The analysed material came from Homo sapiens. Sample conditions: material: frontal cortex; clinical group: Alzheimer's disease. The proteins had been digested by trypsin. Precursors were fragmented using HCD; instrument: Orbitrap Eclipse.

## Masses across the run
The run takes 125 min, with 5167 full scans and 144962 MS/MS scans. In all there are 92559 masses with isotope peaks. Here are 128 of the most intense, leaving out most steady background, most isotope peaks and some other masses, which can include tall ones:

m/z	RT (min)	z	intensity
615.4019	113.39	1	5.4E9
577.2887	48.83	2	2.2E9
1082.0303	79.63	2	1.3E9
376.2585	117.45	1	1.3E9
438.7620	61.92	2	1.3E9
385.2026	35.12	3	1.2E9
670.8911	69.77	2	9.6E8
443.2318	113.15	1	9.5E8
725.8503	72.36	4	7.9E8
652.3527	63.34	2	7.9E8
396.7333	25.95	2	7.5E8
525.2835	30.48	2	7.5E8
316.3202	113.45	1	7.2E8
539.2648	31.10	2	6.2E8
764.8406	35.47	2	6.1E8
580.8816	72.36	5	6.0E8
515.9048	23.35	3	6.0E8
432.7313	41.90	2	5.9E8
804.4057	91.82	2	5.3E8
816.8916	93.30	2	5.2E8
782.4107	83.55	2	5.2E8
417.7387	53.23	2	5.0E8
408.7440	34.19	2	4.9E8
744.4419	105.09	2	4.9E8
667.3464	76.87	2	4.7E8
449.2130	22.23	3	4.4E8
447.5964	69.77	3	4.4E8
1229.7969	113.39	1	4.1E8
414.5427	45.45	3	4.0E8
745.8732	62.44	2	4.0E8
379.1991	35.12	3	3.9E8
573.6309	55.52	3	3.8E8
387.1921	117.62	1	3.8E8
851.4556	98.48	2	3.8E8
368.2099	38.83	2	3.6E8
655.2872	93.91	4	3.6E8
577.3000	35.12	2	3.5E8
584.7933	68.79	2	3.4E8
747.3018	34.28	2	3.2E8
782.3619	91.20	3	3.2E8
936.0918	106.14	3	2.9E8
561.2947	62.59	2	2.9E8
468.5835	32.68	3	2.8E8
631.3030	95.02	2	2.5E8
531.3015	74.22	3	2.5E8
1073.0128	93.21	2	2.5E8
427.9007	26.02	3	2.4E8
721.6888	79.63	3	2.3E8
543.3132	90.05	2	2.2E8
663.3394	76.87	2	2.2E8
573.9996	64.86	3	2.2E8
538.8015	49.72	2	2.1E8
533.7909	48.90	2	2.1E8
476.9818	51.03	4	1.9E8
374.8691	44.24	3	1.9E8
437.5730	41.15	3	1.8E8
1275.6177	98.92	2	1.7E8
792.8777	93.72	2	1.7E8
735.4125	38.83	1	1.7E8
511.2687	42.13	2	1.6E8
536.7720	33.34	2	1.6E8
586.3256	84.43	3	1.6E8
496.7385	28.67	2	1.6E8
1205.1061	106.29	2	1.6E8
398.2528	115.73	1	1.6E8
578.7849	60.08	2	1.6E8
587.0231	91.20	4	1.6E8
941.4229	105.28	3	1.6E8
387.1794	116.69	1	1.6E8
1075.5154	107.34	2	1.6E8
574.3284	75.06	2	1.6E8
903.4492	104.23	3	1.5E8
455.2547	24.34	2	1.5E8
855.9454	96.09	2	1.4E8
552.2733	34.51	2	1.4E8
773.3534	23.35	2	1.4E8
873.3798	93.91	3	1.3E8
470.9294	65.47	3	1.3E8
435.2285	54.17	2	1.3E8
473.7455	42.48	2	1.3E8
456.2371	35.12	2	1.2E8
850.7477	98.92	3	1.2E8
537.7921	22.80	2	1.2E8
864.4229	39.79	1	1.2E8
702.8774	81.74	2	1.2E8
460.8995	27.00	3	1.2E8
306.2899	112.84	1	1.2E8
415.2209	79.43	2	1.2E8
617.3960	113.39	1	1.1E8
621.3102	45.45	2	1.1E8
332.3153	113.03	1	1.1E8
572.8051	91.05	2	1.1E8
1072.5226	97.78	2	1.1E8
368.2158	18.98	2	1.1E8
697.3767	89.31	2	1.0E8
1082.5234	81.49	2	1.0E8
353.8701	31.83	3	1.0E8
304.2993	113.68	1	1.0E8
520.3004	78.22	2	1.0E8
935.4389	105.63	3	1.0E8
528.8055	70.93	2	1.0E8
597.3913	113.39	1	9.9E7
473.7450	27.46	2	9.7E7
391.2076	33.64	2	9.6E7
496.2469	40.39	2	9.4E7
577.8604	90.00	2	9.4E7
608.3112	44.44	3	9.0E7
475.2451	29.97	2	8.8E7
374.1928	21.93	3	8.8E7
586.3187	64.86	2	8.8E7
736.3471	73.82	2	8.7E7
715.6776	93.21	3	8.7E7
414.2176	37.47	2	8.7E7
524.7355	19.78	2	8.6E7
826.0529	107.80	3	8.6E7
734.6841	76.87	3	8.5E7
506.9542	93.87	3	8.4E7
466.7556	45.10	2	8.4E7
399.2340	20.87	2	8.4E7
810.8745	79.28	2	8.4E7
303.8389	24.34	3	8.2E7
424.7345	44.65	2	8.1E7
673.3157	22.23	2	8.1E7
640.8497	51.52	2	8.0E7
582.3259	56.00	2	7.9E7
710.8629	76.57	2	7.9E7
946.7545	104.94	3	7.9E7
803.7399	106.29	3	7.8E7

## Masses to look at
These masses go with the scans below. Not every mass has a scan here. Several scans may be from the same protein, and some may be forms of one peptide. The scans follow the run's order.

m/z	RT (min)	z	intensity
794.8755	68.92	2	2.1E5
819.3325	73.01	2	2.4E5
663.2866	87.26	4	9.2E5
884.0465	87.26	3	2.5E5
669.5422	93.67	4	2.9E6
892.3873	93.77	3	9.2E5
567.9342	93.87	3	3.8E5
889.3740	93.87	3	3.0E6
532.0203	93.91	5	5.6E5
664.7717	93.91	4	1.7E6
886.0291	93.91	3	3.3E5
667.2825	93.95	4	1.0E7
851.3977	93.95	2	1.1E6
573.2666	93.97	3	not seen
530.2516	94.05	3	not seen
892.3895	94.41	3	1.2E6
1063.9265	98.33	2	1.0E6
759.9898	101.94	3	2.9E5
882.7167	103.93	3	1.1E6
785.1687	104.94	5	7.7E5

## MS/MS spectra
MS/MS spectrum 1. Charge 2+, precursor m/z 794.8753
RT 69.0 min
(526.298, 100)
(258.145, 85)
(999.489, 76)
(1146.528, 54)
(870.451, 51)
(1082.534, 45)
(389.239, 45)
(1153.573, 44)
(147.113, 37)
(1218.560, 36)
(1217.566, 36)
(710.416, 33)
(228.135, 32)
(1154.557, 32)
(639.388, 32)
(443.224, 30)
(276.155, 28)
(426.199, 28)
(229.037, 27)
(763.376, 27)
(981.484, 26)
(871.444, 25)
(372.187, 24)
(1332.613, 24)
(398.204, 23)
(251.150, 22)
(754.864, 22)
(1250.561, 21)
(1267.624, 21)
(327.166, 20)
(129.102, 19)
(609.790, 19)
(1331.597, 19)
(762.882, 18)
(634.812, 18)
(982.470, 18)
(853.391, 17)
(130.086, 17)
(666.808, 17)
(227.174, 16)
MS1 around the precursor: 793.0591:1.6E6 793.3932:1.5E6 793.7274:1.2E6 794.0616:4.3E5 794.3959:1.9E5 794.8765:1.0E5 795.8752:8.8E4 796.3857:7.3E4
Marked peaks: 147.11 y1, 276.16 y2, 389.24 y3, 526.30 y4, 639.39 y5, 710.42 y6, 870.45 y7, 999.49 y8, 1146.53 y9, 1217.57 y10, 1331.60 y11, 258.15 b3, 372.19 b4, 443.22 b5, 129.10 y1-H2O, 130.09 y1-NH3, 981.48 y8-H2O, 982.47 y8-NH3, 1082.53 y9-CH4SO, 1153.57 y10-CH4SO, 426.20 b5-NH3, 762.88 precursor-CH4SO++, 228.14 int LN, 251.15 int LH, 1218.56 y10 13C
Leading candidate: SGLNAM[Oxidation]EC[Carbamidomethyl]ALHLEK (confidence 0.99)

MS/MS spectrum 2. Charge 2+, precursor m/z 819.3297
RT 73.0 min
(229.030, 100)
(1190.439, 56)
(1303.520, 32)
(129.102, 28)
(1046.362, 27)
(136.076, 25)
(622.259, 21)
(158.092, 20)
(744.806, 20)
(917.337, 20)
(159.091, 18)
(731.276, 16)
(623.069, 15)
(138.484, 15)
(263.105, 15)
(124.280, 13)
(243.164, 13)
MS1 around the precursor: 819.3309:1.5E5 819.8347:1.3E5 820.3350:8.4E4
Marked peaks: 917.34 b7, 1190.44 b10, 1303.52 b11, 744.81 b13++, 159.09 imm. W
Leading candidate: KPDC[Carbamidomethyl]DDWESGLNAM (confidence 0.90)

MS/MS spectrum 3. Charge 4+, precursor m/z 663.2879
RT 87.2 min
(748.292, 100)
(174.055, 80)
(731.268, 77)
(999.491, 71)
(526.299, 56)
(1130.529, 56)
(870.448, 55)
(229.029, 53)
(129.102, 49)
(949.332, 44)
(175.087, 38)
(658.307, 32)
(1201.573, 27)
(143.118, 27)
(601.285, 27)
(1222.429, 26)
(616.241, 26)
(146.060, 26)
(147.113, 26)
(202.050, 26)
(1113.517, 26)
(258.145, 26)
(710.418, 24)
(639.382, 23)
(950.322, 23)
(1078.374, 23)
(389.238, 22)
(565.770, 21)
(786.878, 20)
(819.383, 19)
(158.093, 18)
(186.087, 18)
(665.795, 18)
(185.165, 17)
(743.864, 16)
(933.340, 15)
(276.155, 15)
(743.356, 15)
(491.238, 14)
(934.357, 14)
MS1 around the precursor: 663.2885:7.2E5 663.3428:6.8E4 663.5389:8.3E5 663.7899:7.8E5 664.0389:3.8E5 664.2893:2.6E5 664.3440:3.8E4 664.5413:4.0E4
Compared with scan 1, the neutral mass is about 1061.39 Da heavier. Recurring here: scan 1's y1, y2, y3, y4, y5, y6, y7 and y8.
Marked peaks: 147.11 y1, 276.16 y2, 389.24 y3, 526.30 y4, 639.38 y5, 710.42 y6, 870.45 y7, 999.49 y8, 1130.53 y9, 565.77 y9++, 1201.57 y10, 601.29 y10++, 658.31 y11++, 743.36 y13++, 786.88 y14++, 616.24 b5, 731.27 b6, 949.33 b7, 1078.37 b8, 1222.43 b10, 129.10 y1-H2O, 258.15 y2-H2O, 491.24 y8-H2O++, 1113.52 y9-NH3, 158.09 int NA-CO, 186.09 int NA
Leading candidate: KPDC[Carbamidomethyl]DDW[Dioxidation]ESGLNAMEC[Carbamidomethyl]ALHLEK (confidence 0.90)

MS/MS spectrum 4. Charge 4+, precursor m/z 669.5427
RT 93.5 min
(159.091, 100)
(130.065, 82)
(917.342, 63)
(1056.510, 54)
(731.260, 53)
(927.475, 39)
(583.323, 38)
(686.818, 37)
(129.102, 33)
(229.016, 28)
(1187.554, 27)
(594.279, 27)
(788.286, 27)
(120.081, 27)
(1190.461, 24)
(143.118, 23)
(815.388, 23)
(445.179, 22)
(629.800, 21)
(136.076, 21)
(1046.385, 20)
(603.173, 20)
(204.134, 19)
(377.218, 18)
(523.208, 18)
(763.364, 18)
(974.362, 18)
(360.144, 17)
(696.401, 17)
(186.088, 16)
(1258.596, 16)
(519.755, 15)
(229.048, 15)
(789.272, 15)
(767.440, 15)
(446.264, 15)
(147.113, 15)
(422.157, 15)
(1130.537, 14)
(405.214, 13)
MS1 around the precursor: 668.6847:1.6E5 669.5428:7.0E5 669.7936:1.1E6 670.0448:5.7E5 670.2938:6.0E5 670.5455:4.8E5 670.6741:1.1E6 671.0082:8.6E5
Marked peaks: 147.11 y1, 446.26 y3, 583.32 y4, 696.40 y5, 767.44 y6, 927.48 y7, 1056.51 y8, 1187.55 y9, 594.28 y9++, 1258.60 y10, 629.80 y10++, 686.82 y11++, 815.39 y14++, 731.26 b6, 917.34 b7, 1046.39 b8, 129.10 y1-H2O, 519.76 y8-H2O++, 763.36 y13-NH3++, 186.09 int NA, 603.17 int PDC[Carbamidomethyl]DD, 159.09 imm. W
Leading candidate: KPDC[Carbamidomethyl]DDWESGLNAMEC[Carbamidomethyl]ALHLE[Carbamidomethyl]K (confidence 0.30); or KPDC[Carbamidomethyl]DDWESGLNAMEC[Carbamidomethyl]ALHLEK[Carbamidomethyl] (confidence 0.20); or KPDC[Carbamidomethyl]DDWESGLNAMEC[Carbamidomethyl]ALH[Carbamidomethyl]LEK (confidence 0.20); or other (confidence 0.30)
Same sequence; the site is what is uncertain.

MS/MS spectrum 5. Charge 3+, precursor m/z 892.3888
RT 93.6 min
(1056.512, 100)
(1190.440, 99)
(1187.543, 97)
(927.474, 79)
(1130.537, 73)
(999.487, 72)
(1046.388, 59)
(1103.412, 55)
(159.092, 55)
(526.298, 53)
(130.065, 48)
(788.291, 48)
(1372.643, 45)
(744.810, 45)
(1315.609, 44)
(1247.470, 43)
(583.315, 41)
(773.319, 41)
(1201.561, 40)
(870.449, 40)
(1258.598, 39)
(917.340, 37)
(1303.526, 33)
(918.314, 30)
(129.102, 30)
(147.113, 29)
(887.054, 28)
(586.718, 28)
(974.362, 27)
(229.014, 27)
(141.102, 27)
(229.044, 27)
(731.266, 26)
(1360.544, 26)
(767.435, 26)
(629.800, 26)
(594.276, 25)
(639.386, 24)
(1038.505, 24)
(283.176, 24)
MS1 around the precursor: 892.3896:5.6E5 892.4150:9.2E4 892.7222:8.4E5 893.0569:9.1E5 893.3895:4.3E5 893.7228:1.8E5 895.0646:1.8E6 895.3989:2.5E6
Marked peaks: 147.11 y1, 526.30 y4, 639.39 y5, 870.45 y7, 1056.51 y8, 1187.54 y9, 594.28 y9++, 1258.60 y10, 629.80 y10++, 1372.64 y11, 731.27 b6, 917.34 b7, 1046.39 b8, 1190.44 b10, 1303.53 b11, 744.81 b13++, 129.10 y1-H2O, 1038.51 y8-H2O, 586.72 b10-H2O++, 974.36 b16-H2O++, 159.09 imm. W
Leading candidate: KPDC[Carbamidomethyl]DDWESGLNAME[Carbamidomethyl]C[Carbamidomethyl]ALHLEK (confidence 0.30); or KPDC[Carbamidomethyl]DDWESGLNAMEC[Carbamidomethyl]ALH[Carbamidomethyl]LEK (confidence 0.20); or KPDC[Carbamidomethyl]DDWESGLNAMEC[Carbamidomethyl]ALHLE[Carbamidomethyl]K (confidence 0.05); or other (confidence 0.45)
Same sequence; the site is what is uncertain.

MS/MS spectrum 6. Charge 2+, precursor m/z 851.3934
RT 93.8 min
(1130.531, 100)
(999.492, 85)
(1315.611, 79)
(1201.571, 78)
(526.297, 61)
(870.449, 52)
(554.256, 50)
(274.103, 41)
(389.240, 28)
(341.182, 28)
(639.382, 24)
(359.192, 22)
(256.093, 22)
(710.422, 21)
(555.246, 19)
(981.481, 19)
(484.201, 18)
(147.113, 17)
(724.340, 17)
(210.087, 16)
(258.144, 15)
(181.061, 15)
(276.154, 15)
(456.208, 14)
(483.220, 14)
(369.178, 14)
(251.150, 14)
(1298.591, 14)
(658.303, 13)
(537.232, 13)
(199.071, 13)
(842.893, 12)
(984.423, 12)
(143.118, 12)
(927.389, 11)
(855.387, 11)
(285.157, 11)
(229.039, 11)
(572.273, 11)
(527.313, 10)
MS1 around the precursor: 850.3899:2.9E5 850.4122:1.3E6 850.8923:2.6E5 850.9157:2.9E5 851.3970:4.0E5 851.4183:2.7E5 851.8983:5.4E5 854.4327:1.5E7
Compared with scan 1, the neutral mass is about 113.04 Da heavier. Recurring here: scan 1's y1, y2, y3, y4, y5, y6, y7 and y8.
Marked peaks: 147.11 y1, 276.15 y2, 389.24 y3, 526.30 y4, 639.38 y5, 710.42 y6, 870.45 y7, 999.49 y8, 1130.53 y9, 1201.57 y10, 1315.61 y11, 274.10 b3, 572.27 b6, 258.14 y2-H2O, 981.48 y8-H2O, 1298.59 y11-NH3, 199.07 b2-H2O, 256.09 b3-H2O, 369.18 b4-H2O, 483.22 b5-H2O, 484.20 b5-NH3, 554.26 b6-H2O, 555.25 b6-NH3, 842.89 precursor-NH3++, 251.15 int LH, 285.16 int GLN
Leading candidate: ESGLNAMEC[Carbamidomethyl]ALHLEK (confidence 0.90)

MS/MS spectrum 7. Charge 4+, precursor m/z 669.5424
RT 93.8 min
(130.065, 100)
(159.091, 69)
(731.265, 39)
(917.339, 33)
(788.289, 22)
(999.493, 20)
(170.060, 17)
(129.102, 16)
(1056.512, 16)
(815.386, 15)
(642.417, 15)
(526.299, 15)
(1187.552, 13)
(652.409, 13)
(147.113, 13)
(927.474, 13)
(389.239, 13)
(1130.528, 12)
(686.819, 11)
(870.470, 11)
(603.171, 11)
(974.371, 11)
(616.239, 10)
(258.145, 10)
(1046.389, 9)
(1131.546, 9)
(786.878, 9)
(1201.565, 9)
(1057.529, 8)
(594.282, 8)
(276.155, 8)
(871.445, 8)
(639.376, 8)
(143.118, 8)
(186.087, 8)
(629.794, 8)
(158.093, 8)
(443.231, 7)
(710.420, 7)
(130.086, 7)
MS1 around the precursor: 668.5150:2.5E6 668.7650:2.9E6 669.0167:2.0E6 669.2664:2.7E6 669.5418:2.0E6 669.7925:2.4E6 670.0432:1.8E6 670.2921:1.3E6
Marked peaks: none
Leading candidate: no confident match

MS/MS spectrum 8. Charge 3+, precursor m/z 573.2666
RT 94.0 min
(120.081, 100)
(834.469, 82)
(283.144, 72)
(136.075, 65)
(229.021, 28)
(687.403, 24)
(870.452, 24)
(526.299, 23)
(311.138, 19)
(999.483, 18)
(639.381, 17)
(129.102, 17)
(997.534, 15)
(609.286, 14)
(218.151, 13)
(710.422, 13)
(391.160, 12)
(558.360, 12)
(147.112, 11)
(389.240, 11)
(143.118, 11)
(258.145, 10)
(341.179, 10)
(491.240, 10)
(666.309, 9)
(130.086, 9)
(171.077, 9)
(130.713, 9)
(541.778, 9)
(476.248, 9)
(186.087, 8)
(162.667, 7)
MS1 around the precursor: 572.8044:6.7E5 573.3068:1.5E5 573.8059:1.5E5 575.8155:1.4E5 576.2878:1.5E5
Relative to scan 6, the neutral mass is about 16.01 Da heavier. The peaks in common include that scan's y1, y3, y4, y5, y6, y7 and y8.
Marked peaks: 147.11 y1, 389.24 y3, 526.30 y4, 639.38 y5, 710.42 y6, 870.45 y7, 999.48 y8, 609.29 y10++, 666.31 y11++, 129.10 y1-H2O, 130.09 y1-NH3, 258.15 y2-H2O, 491.24 y8-H2O++
Leading candidate: ESGLNAM[Oxidation]EC[Carbamidomethyl]ALHLEK (confidence 0.99)

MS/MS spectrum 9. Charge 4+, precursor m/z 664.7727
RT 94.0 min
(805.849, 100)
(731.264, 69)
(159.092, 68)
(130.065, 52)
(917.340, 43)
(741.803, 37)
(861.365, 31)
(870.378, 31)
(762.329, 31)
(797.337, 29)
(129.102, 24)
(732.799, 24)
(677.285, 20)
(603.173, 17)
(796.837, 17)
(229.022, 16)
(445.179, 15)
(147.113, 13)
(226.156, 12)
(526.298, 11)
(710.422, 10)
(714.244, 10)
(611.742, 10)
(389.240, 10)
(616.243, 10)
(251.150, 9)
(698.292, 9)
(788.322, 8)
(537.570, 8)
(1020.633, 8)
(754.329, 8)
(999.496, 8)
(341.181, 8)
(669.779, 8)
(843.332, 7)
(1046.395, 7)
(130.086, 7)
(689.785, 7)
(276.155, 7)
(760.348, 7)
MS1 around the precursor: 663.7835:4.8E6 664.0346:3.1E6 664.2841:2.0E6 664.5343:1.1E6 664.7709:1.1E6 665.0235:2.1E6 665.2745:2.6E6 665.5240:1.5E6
Against scan 3, the neutral mass is about 5.94 Da heavier. Recurring here: that scan's b5, b6, y1, y2, y3, y4 and y6.
Marked peaks: 147.11 y1, 276.16 y2, 389.24 y3, 526.30 y4, 710.42 y6, 677.29 y11++, 762.33 y13++, 805.85 y14++, 537.57 y14+++, 870.38 y15++, 843.33 y21+++, 226.16 b2, 341.18 b3, 616.24 b5, 731.26 b6, 917.34 b7, 1046.40 b8, 129.10 y1-H2O, 130.09 y1-NH3, 611.74 y10-NH3++, 796.84 y14-H2O++, 797.34 y14-NH3++, 861.37 y15-H2O++, 714.24 b6-NH3, 251.15 int LH, 603.17 int PDC[Carbamidomethyl]DD, 159.09 imm. W
Leading candidate: KPDC[Carbamidomethyl]DDWESGLNAMEC[Carbamidomethyl]ALHLEK and a calcium ion in place of two protons (+37.947 Da), position not fixed by the fragments (confidence 0.90)

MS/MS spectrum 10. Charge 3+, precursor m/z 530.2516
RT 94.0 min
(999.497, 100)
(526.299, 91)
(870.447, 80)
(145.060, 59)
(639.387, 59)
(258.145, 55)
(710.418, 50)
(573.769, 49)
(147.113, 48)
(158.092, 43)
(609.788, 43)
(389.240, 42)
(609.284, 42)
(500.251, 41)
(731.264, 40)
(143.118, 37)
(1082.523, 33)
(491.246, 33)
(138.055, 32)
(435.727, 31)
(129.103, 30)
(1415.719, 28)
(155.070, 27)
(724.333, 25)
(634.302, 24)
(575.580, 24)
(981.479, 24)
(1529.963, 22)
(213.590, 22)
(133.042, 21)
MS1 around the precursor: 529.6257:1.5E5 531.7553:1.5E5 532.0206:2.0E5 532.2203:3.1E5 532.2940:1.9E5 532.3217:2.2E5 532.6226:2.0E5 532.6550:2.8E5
Same neutral mass as scan 1, at another charge, but 25 min later. Recurring here: that scan's b3, y1, y3, y4, y5, y6, y7 and y8.
Marked peaks: 147.11 y1, 389.24 y3, 526.30 y4, 639.39 y5, 710.42 y6, 870.45 y7, 435.73 y7++, 999.50 y8, 500.25 y8++, 573.77 y9++, 609.28 y10++, 145.06 b2, 258.15 b3, 129.10 y1-H2O, 981.48 y8-H2O, 491.25 y8-H2O++, 133.04 imm. C(cam), 609.79 y10++ 13C
Leading candidate: SGLNAM[Oxidation]EC[Carbamidomethyl]ALHLEK (confidence 0.99)

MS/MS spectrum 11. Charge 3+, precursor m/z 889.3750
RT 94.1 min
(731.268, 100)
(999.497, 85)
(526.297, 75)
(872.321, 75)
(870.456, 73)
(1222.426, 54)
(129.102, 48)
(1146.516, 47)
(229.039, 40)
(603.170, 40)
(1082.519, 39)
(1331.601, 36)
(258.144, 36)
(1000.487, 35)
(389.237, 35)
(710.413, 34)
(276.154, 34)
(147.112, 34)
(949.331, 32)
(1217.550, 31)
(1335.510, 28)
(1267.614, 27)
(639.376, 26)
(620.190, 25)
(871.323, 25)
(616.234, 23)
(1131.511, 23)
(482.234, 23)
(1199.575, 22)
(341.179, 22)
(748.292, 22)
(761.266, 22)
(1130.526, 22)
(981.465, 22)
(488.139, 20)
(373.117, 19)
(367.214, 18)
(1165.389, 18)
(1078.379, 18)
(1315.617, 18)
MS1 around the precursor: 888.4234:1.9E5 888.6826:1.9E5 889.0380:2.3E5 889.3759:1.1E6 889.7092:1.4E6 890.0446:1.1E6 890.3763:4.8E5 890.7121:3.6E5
Against scan 3, the neutral mass is about 15.98 Da heavier. Recurring here: that scan's y1, y2, y3, y4, y5, y6, y7 and y8. Moved by the same mass: scan 3's y9 to 1146.52, y10 to 1217.55.
Marked peaks: 147.11 y1, 276.15 y2, 389.24 y3, 526.30 y4, 639.38 y5, 710.41 y6, 870.46 y7, 999.50 y8, 1146.52 y9, 1217.55 y10, 1331.60 y11, 341.18 b3, 616.23 b5, 731.27 b6, 949.33 b7, 1078.38 b8, 1165.39 b9, 1222.43 b10, 1335.51 b11, 129.10 y1-H2O, 258.14 y2-H2O, 981.47 y8-H2O, 1082.52 y9-CH4SO, 373.12 int PDC[Carbamidomethyl], 488.14 int PDC[Carbamidomethyl]D, 603.17 int PDC[Carbamidomethyl]DD
Leading candidate: KPDC[Carbamidomethyl]DDW[Dioxidation]ESGLNAM[Oxidation]EC[Carbamidomethyl]ALHLEK (confidence 0.90)

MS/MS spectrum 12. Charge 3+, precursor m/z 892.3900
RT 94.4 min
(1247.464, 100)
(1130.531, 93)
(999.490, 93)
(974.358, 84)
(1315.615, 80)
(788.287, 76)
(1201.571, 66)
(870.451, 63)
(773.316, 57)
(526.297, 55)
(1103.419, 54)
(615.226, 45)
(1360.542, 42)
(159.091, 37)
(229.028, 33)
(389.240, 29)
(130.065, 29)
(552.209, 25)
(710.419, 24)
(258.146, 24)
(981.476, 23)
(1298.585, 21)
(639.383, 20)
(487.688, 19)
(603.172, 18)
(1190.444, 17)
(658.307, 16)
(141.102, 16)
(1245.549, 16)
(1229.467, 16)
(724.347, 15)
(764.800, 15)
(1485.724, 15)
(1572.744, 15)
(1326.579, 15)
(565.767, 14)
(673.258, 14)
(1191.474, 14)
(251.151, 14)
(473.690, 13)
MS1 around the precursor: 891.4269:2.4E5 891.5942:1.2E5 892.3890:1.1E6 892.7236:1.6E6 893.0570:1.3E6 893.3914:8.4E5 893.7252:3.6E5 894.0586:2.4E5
Marked peaks: 389.24 y3, 526.30 y4, 639.38 y5, 710.42 y6, 870.45 y7, 999.49 y8, 1130.53 y9, 565.77 y9++, 1201.57 y10, 1315.62 y11, 658.31 y11++, 1485.72 y13, 1572.74 y14, 673.26 b5, 788.29 b6, 974.36 b7, 487.69 b7++, 1103.42 b8, 552.21 b8++, 1190.44 b9, 1247.46 b10, 1360.54 b11, 773.32 b13++, 258.15 y2-H2O, 981.48 y8-H2O, 1298.59 y11-NH3, 1229.47 b10-H2O, 615.23 b10-H2O++, 764.80 b13-NH3++, 251.15 int LH, 603.17 int PDC[Carbamidomethyl]DD, 159.09 imm. W
Leading candidate: [Carbamidomethyl]-KPDC[Carbamidomethyl]DDWESGLNAMEC[Carbamidomethyl]ALHLEK (confidence 0.35); or K[Carbamidomethyl]PDC[Carbamidomethyl]DDWESGLNAMEC[Carbamidomethyl]ALHLEK (confidence 0.20); or KPD[Carbamidomethyl]C[Carbamidomethyl]DDWESGLNAMEC[Carbamidomethyl]ALHLEK (confidence 0.05); or KPDC[Carbamidomethyl]D[Carbamidomethyl]DWESGLNAMEC[Carbamidomethyl]ALHLEK (confidence 0.05); or other (confidence 0.35)
Same sequence; the site is what is uncertain.

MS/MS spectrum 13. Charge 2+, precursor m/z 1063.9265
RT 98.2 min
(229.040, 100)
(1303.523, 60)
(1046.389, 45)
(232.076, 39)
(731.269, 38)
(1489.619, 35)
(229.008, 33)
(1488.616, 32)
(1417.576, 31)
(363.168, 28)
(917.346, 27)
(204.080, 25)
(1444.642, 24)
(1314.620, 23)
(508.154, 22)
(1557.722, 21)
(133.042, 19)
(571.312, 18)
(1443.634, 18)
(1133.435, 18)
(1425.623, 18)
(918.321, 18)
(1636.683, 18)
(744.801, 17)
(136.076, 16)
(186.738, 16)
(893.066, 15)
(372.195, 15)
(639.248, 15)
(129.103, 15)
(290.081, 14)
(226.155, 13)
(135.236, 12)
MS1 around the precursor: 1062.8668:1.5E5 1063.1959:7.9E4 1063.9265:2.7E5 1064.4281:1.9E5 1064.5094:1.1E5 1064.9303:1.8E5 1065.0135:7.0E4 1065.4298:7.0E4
Against scan 2, this peptide measures about 489.19 Da heavier. Recurring here: scan 2's b7, b11 and b13++.
Marked peaks: 363.17 y3, 639.25 y5, 226.16 b2, 731.27 b6, 917.35 b7, 1046.39 b8, 1133.44 b9, 1303.52 b11, 1417.58 b12, 1488.62 b13, 744.80 b13++, 508.15 int AM[Oxidation]EC[Carbamidomethyl], 133.04 imm. C(cam), 1489.62 b13 13C
Leading candidate: KPDC[Carbamidomethyl]DDWESGLNAM[Oxidation]EC[Carbamidomethyl]AL (confidence 0.99)

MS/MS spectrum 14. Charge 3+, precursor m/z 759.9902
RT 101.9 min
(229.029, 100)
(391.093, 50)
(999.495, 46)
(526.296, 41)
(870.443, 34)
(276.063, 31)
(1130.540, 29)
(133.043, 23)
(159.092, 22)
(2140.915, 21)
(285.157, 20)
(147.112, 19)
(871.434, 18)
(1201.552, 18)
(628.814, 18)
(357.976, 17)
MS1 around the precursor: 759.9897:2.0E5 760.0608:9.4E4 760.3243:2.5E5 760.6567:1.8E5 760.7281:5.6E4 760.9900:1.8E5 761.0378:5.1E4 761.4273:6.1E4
Compared with scan 6, the neutral mass is about 576.18 Da heavier. Shared peaks include scan 6's y1, y4, y7, y8, y9 and y10.
Marked peaks: 147.11 y1, 526.30 y4, 870.44 y7, 999.50 y8, 1130.54 y9, 1201.55 y10, 276.06 b2, 391.09 b3, 133.04 a1, 285.16 int GLN, 159.09 imm. W
Leading candidate: C[Carbamidomethyl]DDWESGLNAMEC[Carbamidomethyl]ALHLEK (confidence 0.90)

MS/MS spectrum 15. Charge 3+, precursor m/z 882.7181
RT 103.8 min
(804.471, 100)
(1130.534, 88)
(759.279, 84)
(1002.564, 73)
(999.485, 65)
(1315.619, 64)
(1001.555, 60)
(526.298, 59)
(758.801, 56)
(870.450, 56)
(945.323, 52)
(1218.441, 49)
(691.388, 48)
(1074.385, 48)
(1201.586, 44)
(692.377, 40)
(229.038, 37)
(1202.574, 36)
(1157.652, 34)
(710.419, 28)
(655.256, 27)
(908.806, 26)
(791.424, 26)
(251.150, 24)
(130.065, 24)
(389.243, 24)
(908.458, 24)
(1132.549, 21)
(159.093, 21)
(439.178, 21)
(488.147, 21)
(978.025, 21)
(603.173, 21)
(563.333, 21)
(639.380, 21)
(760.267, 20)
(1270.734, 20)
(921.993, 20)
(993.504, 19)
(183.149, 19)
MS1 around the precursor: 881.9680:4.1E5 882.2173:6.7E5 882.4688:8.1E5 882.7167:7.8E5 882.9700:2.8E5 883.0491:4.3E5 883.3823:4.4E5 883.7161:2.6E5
Relative to scan 3, the neutral mass is about 3.99 Da lighter. The peaks in common include scan 3's y3, y4, y5, y6, y7, y8, y9 and y10. Shifted by that mass: scan 3's b7 to 945.32, b8 to 1074.39, b10 to 1218.44.
Marked peaks: 389.24 y3, 526.30 y4, 639.38 y5, 710.42 y6, 870.45 y7, 999.49 y8, 1130.53 y9, 1201.59 y10, 1315.62 y11, 945.32 b7, 1074.39 b8, 1218.44 b10, 758.80 b13++, 251.15 int LH, 488.15 int PDC[Carbamidomethyl]D, 603.17 int PDC[Carbamidomethyl]DD, 159.09 imm. W
Leading candidate: [Formyl]-KPDC[Carbamidomethyl]DDWESGLNAMEC[Carbamidomethyl]ALHLEK (confidence 0.60); or other (confidence 0.40)

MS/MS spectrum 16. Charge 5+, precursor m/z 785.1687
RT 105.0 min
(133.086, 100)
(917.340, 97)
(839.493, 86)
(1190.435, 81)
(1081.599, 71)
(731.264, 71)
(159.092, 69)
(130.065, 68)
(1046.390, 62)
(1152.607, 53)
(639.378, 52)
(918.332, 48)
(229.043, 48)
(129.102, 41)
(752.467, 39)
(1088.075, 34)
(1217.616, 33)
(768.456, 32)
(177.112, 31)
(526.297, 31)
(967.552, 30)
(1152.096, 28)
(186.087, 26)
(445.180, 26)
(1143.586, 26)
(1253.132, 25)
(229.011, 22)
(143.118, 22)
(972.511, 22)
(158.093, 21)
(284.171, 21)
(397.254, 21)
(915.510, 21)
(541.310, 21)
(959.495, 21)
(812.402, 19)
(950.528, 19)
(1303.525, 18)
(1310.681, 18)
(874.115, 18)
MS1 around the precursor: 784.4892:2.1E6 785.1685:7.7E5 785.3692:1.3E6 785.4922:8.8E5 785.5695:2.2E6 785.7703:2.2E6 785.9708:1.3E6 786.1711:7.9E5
Compared with scan 2, this peptide measures about 2284.16 Da heavier. The peaks in common include that scan's b7, b10 and b11.
Marked peaks: 284.17 y2, 397.25 y3, 526.30 y4, 639.38 y5, 752.47 y6, 839.49 y7, 967.55 y8, 1081.60 y9, 541.31 y9++, 915.51 y15++, 1152.10 y19++, 1217.62 y20++, 1253.13 y21++, 959.50 y25+++, 731.26 b6, 917.34 b7, 1046.39 b8, 1190.44 b10, 1303.53 b11, 129.10 y1-H2O, 950.53 y8-NH3, 1143.59 y19-NH3++, 158.09 int NA-CO, 186.09 int NA, 159.09 imm. W, 1152.61 y19++ 13C
Leading candidate: KPDC[Carbamidomethyl]DDWESGLNAMEC[Carbamidomethyl]ALHLEK[Formyl]NVNQSLLELHK (confidence 0.85); or other (confidence 0.15)

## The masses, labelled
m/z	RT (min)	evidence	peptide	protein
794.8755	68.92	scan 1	SGLNAM[Oxidation]EC[Carbamidomethyl]ALHLEK	FTH1
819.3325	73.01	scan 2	KPDC[Carbamidomethyl]DDWESGLNAM	FTH1
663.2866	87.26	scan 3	KPDC[Carbamidomethyl]DDW[Dioxidation]ESGLNAMEC[Carbamidomethyl]ALHLEK	FTH1
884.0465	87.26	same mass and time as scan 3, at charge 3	KPDC[Carbamidomethyl]DDW[Dioxidation]ESGLNAMEC[Carbamidomethyl]ALHLEK	FTH1
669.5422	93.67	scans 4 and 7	KPDC[Carbamidomethyl]DDWESGLNAMEC[Carbamidomethyl]ALHLE[Carbamidomethyl]K (only a guess)	FTH1, if the peptide is right
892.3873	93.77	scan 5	KPDC[Carbamidomethyl]DDWESGLNAME[Carbamidomethyl]C[Carbamidomethyl]ALHLEK (only a guess)	FTH1, if the peptide is right
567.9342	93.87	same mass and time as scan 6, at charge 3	ESGLNAMEC[Carbamidomethyl]ALHLEK	FTH1
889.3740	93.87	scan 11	KPDC[Carbamidomethyl]DDW[Dioxidation]ESGLNAM[Oxidation]EC[Carbamidomethyl]ALHLEK	FTH1
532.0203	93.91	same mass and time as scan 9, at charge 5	KPDC[Carbamidomethyl]DDWESGLNAMEC[Carbamidomethyl]ALHLEK + a calcium ion in place of two protons (+37.947 Da) (site open)	FTH1
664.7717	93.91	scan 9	KPDC[Carbamidomethyl]DDWESGLNAMEC[Carbamidomethyl]ALHLEK, carrying a calcium ion in place of two protons (+37.947 Da) at an undetermined site	FTH1
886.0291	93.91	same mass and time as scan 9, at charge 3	KPDC[Carbamidomethyl]DDWESGLNAMEC[Carbamidomethyl]ALHLEK plus a calcium ion in place of two protons (+37.947 Da), site not determined	FTH1
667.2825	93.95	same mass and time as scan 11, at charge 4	KPDC[Carbamidomethyl]DDW[Dioxidation]ESGLNAM[Oxidation]EC[Carbamidomethyl]ALHLEK	FTH1
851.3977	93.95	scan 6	ESGLNAMEC[Carbamidomethyl]ALHLEK	FTH1
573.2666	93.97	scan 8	ESGLNAM[Oxidation]EC[Carbamidomethyl]ALHLEK	FTH1
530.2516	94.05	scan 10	SGLNAM[Oxidation]EC[Carbamidomethyl]ALHLEK	FTH1
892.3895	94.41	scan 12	[Carbamidomethyl]-KPDC[Carbamidomethyl]DDWESGLNAMEC[Carbamidomethyl]ALHLEK (only a guess)	FTH1, if the peptide is right
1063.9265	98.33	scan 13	KPDC[Carbamidomethyl]DDWESGLNAM[Oxidation]EC[Carbamidomethyl]AL	FTH1
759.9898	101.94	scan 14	C[Carbamidomethyl]DDWESGLNAMEC[Carbamidomethyl]ALHLEK	FTH1
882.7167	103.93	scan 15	[Formyl]-KPDC[Carbamidomethyl]DDWESGLNAMEC[Carbamidomethyl]ALHLEK (uncertain)	FTH1, if the peptide is right
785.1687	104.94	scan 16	KPDC[Carbamidomethyl]DDWESGLNAMEC[Carbamidomethyl]ALHLEK[Formyl]NVNQSLLELHK	FTH1

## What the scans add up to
- Scans 1, 2, 3, 6, 8, 9, 10, 11, 13, 14 and 16: 7 peptides of Ferritin heavy chain (FTH1, P02794). These scans cover residues 88-120 of its 183 residues. Scans 4, 5, 12 and 15 may belong here too.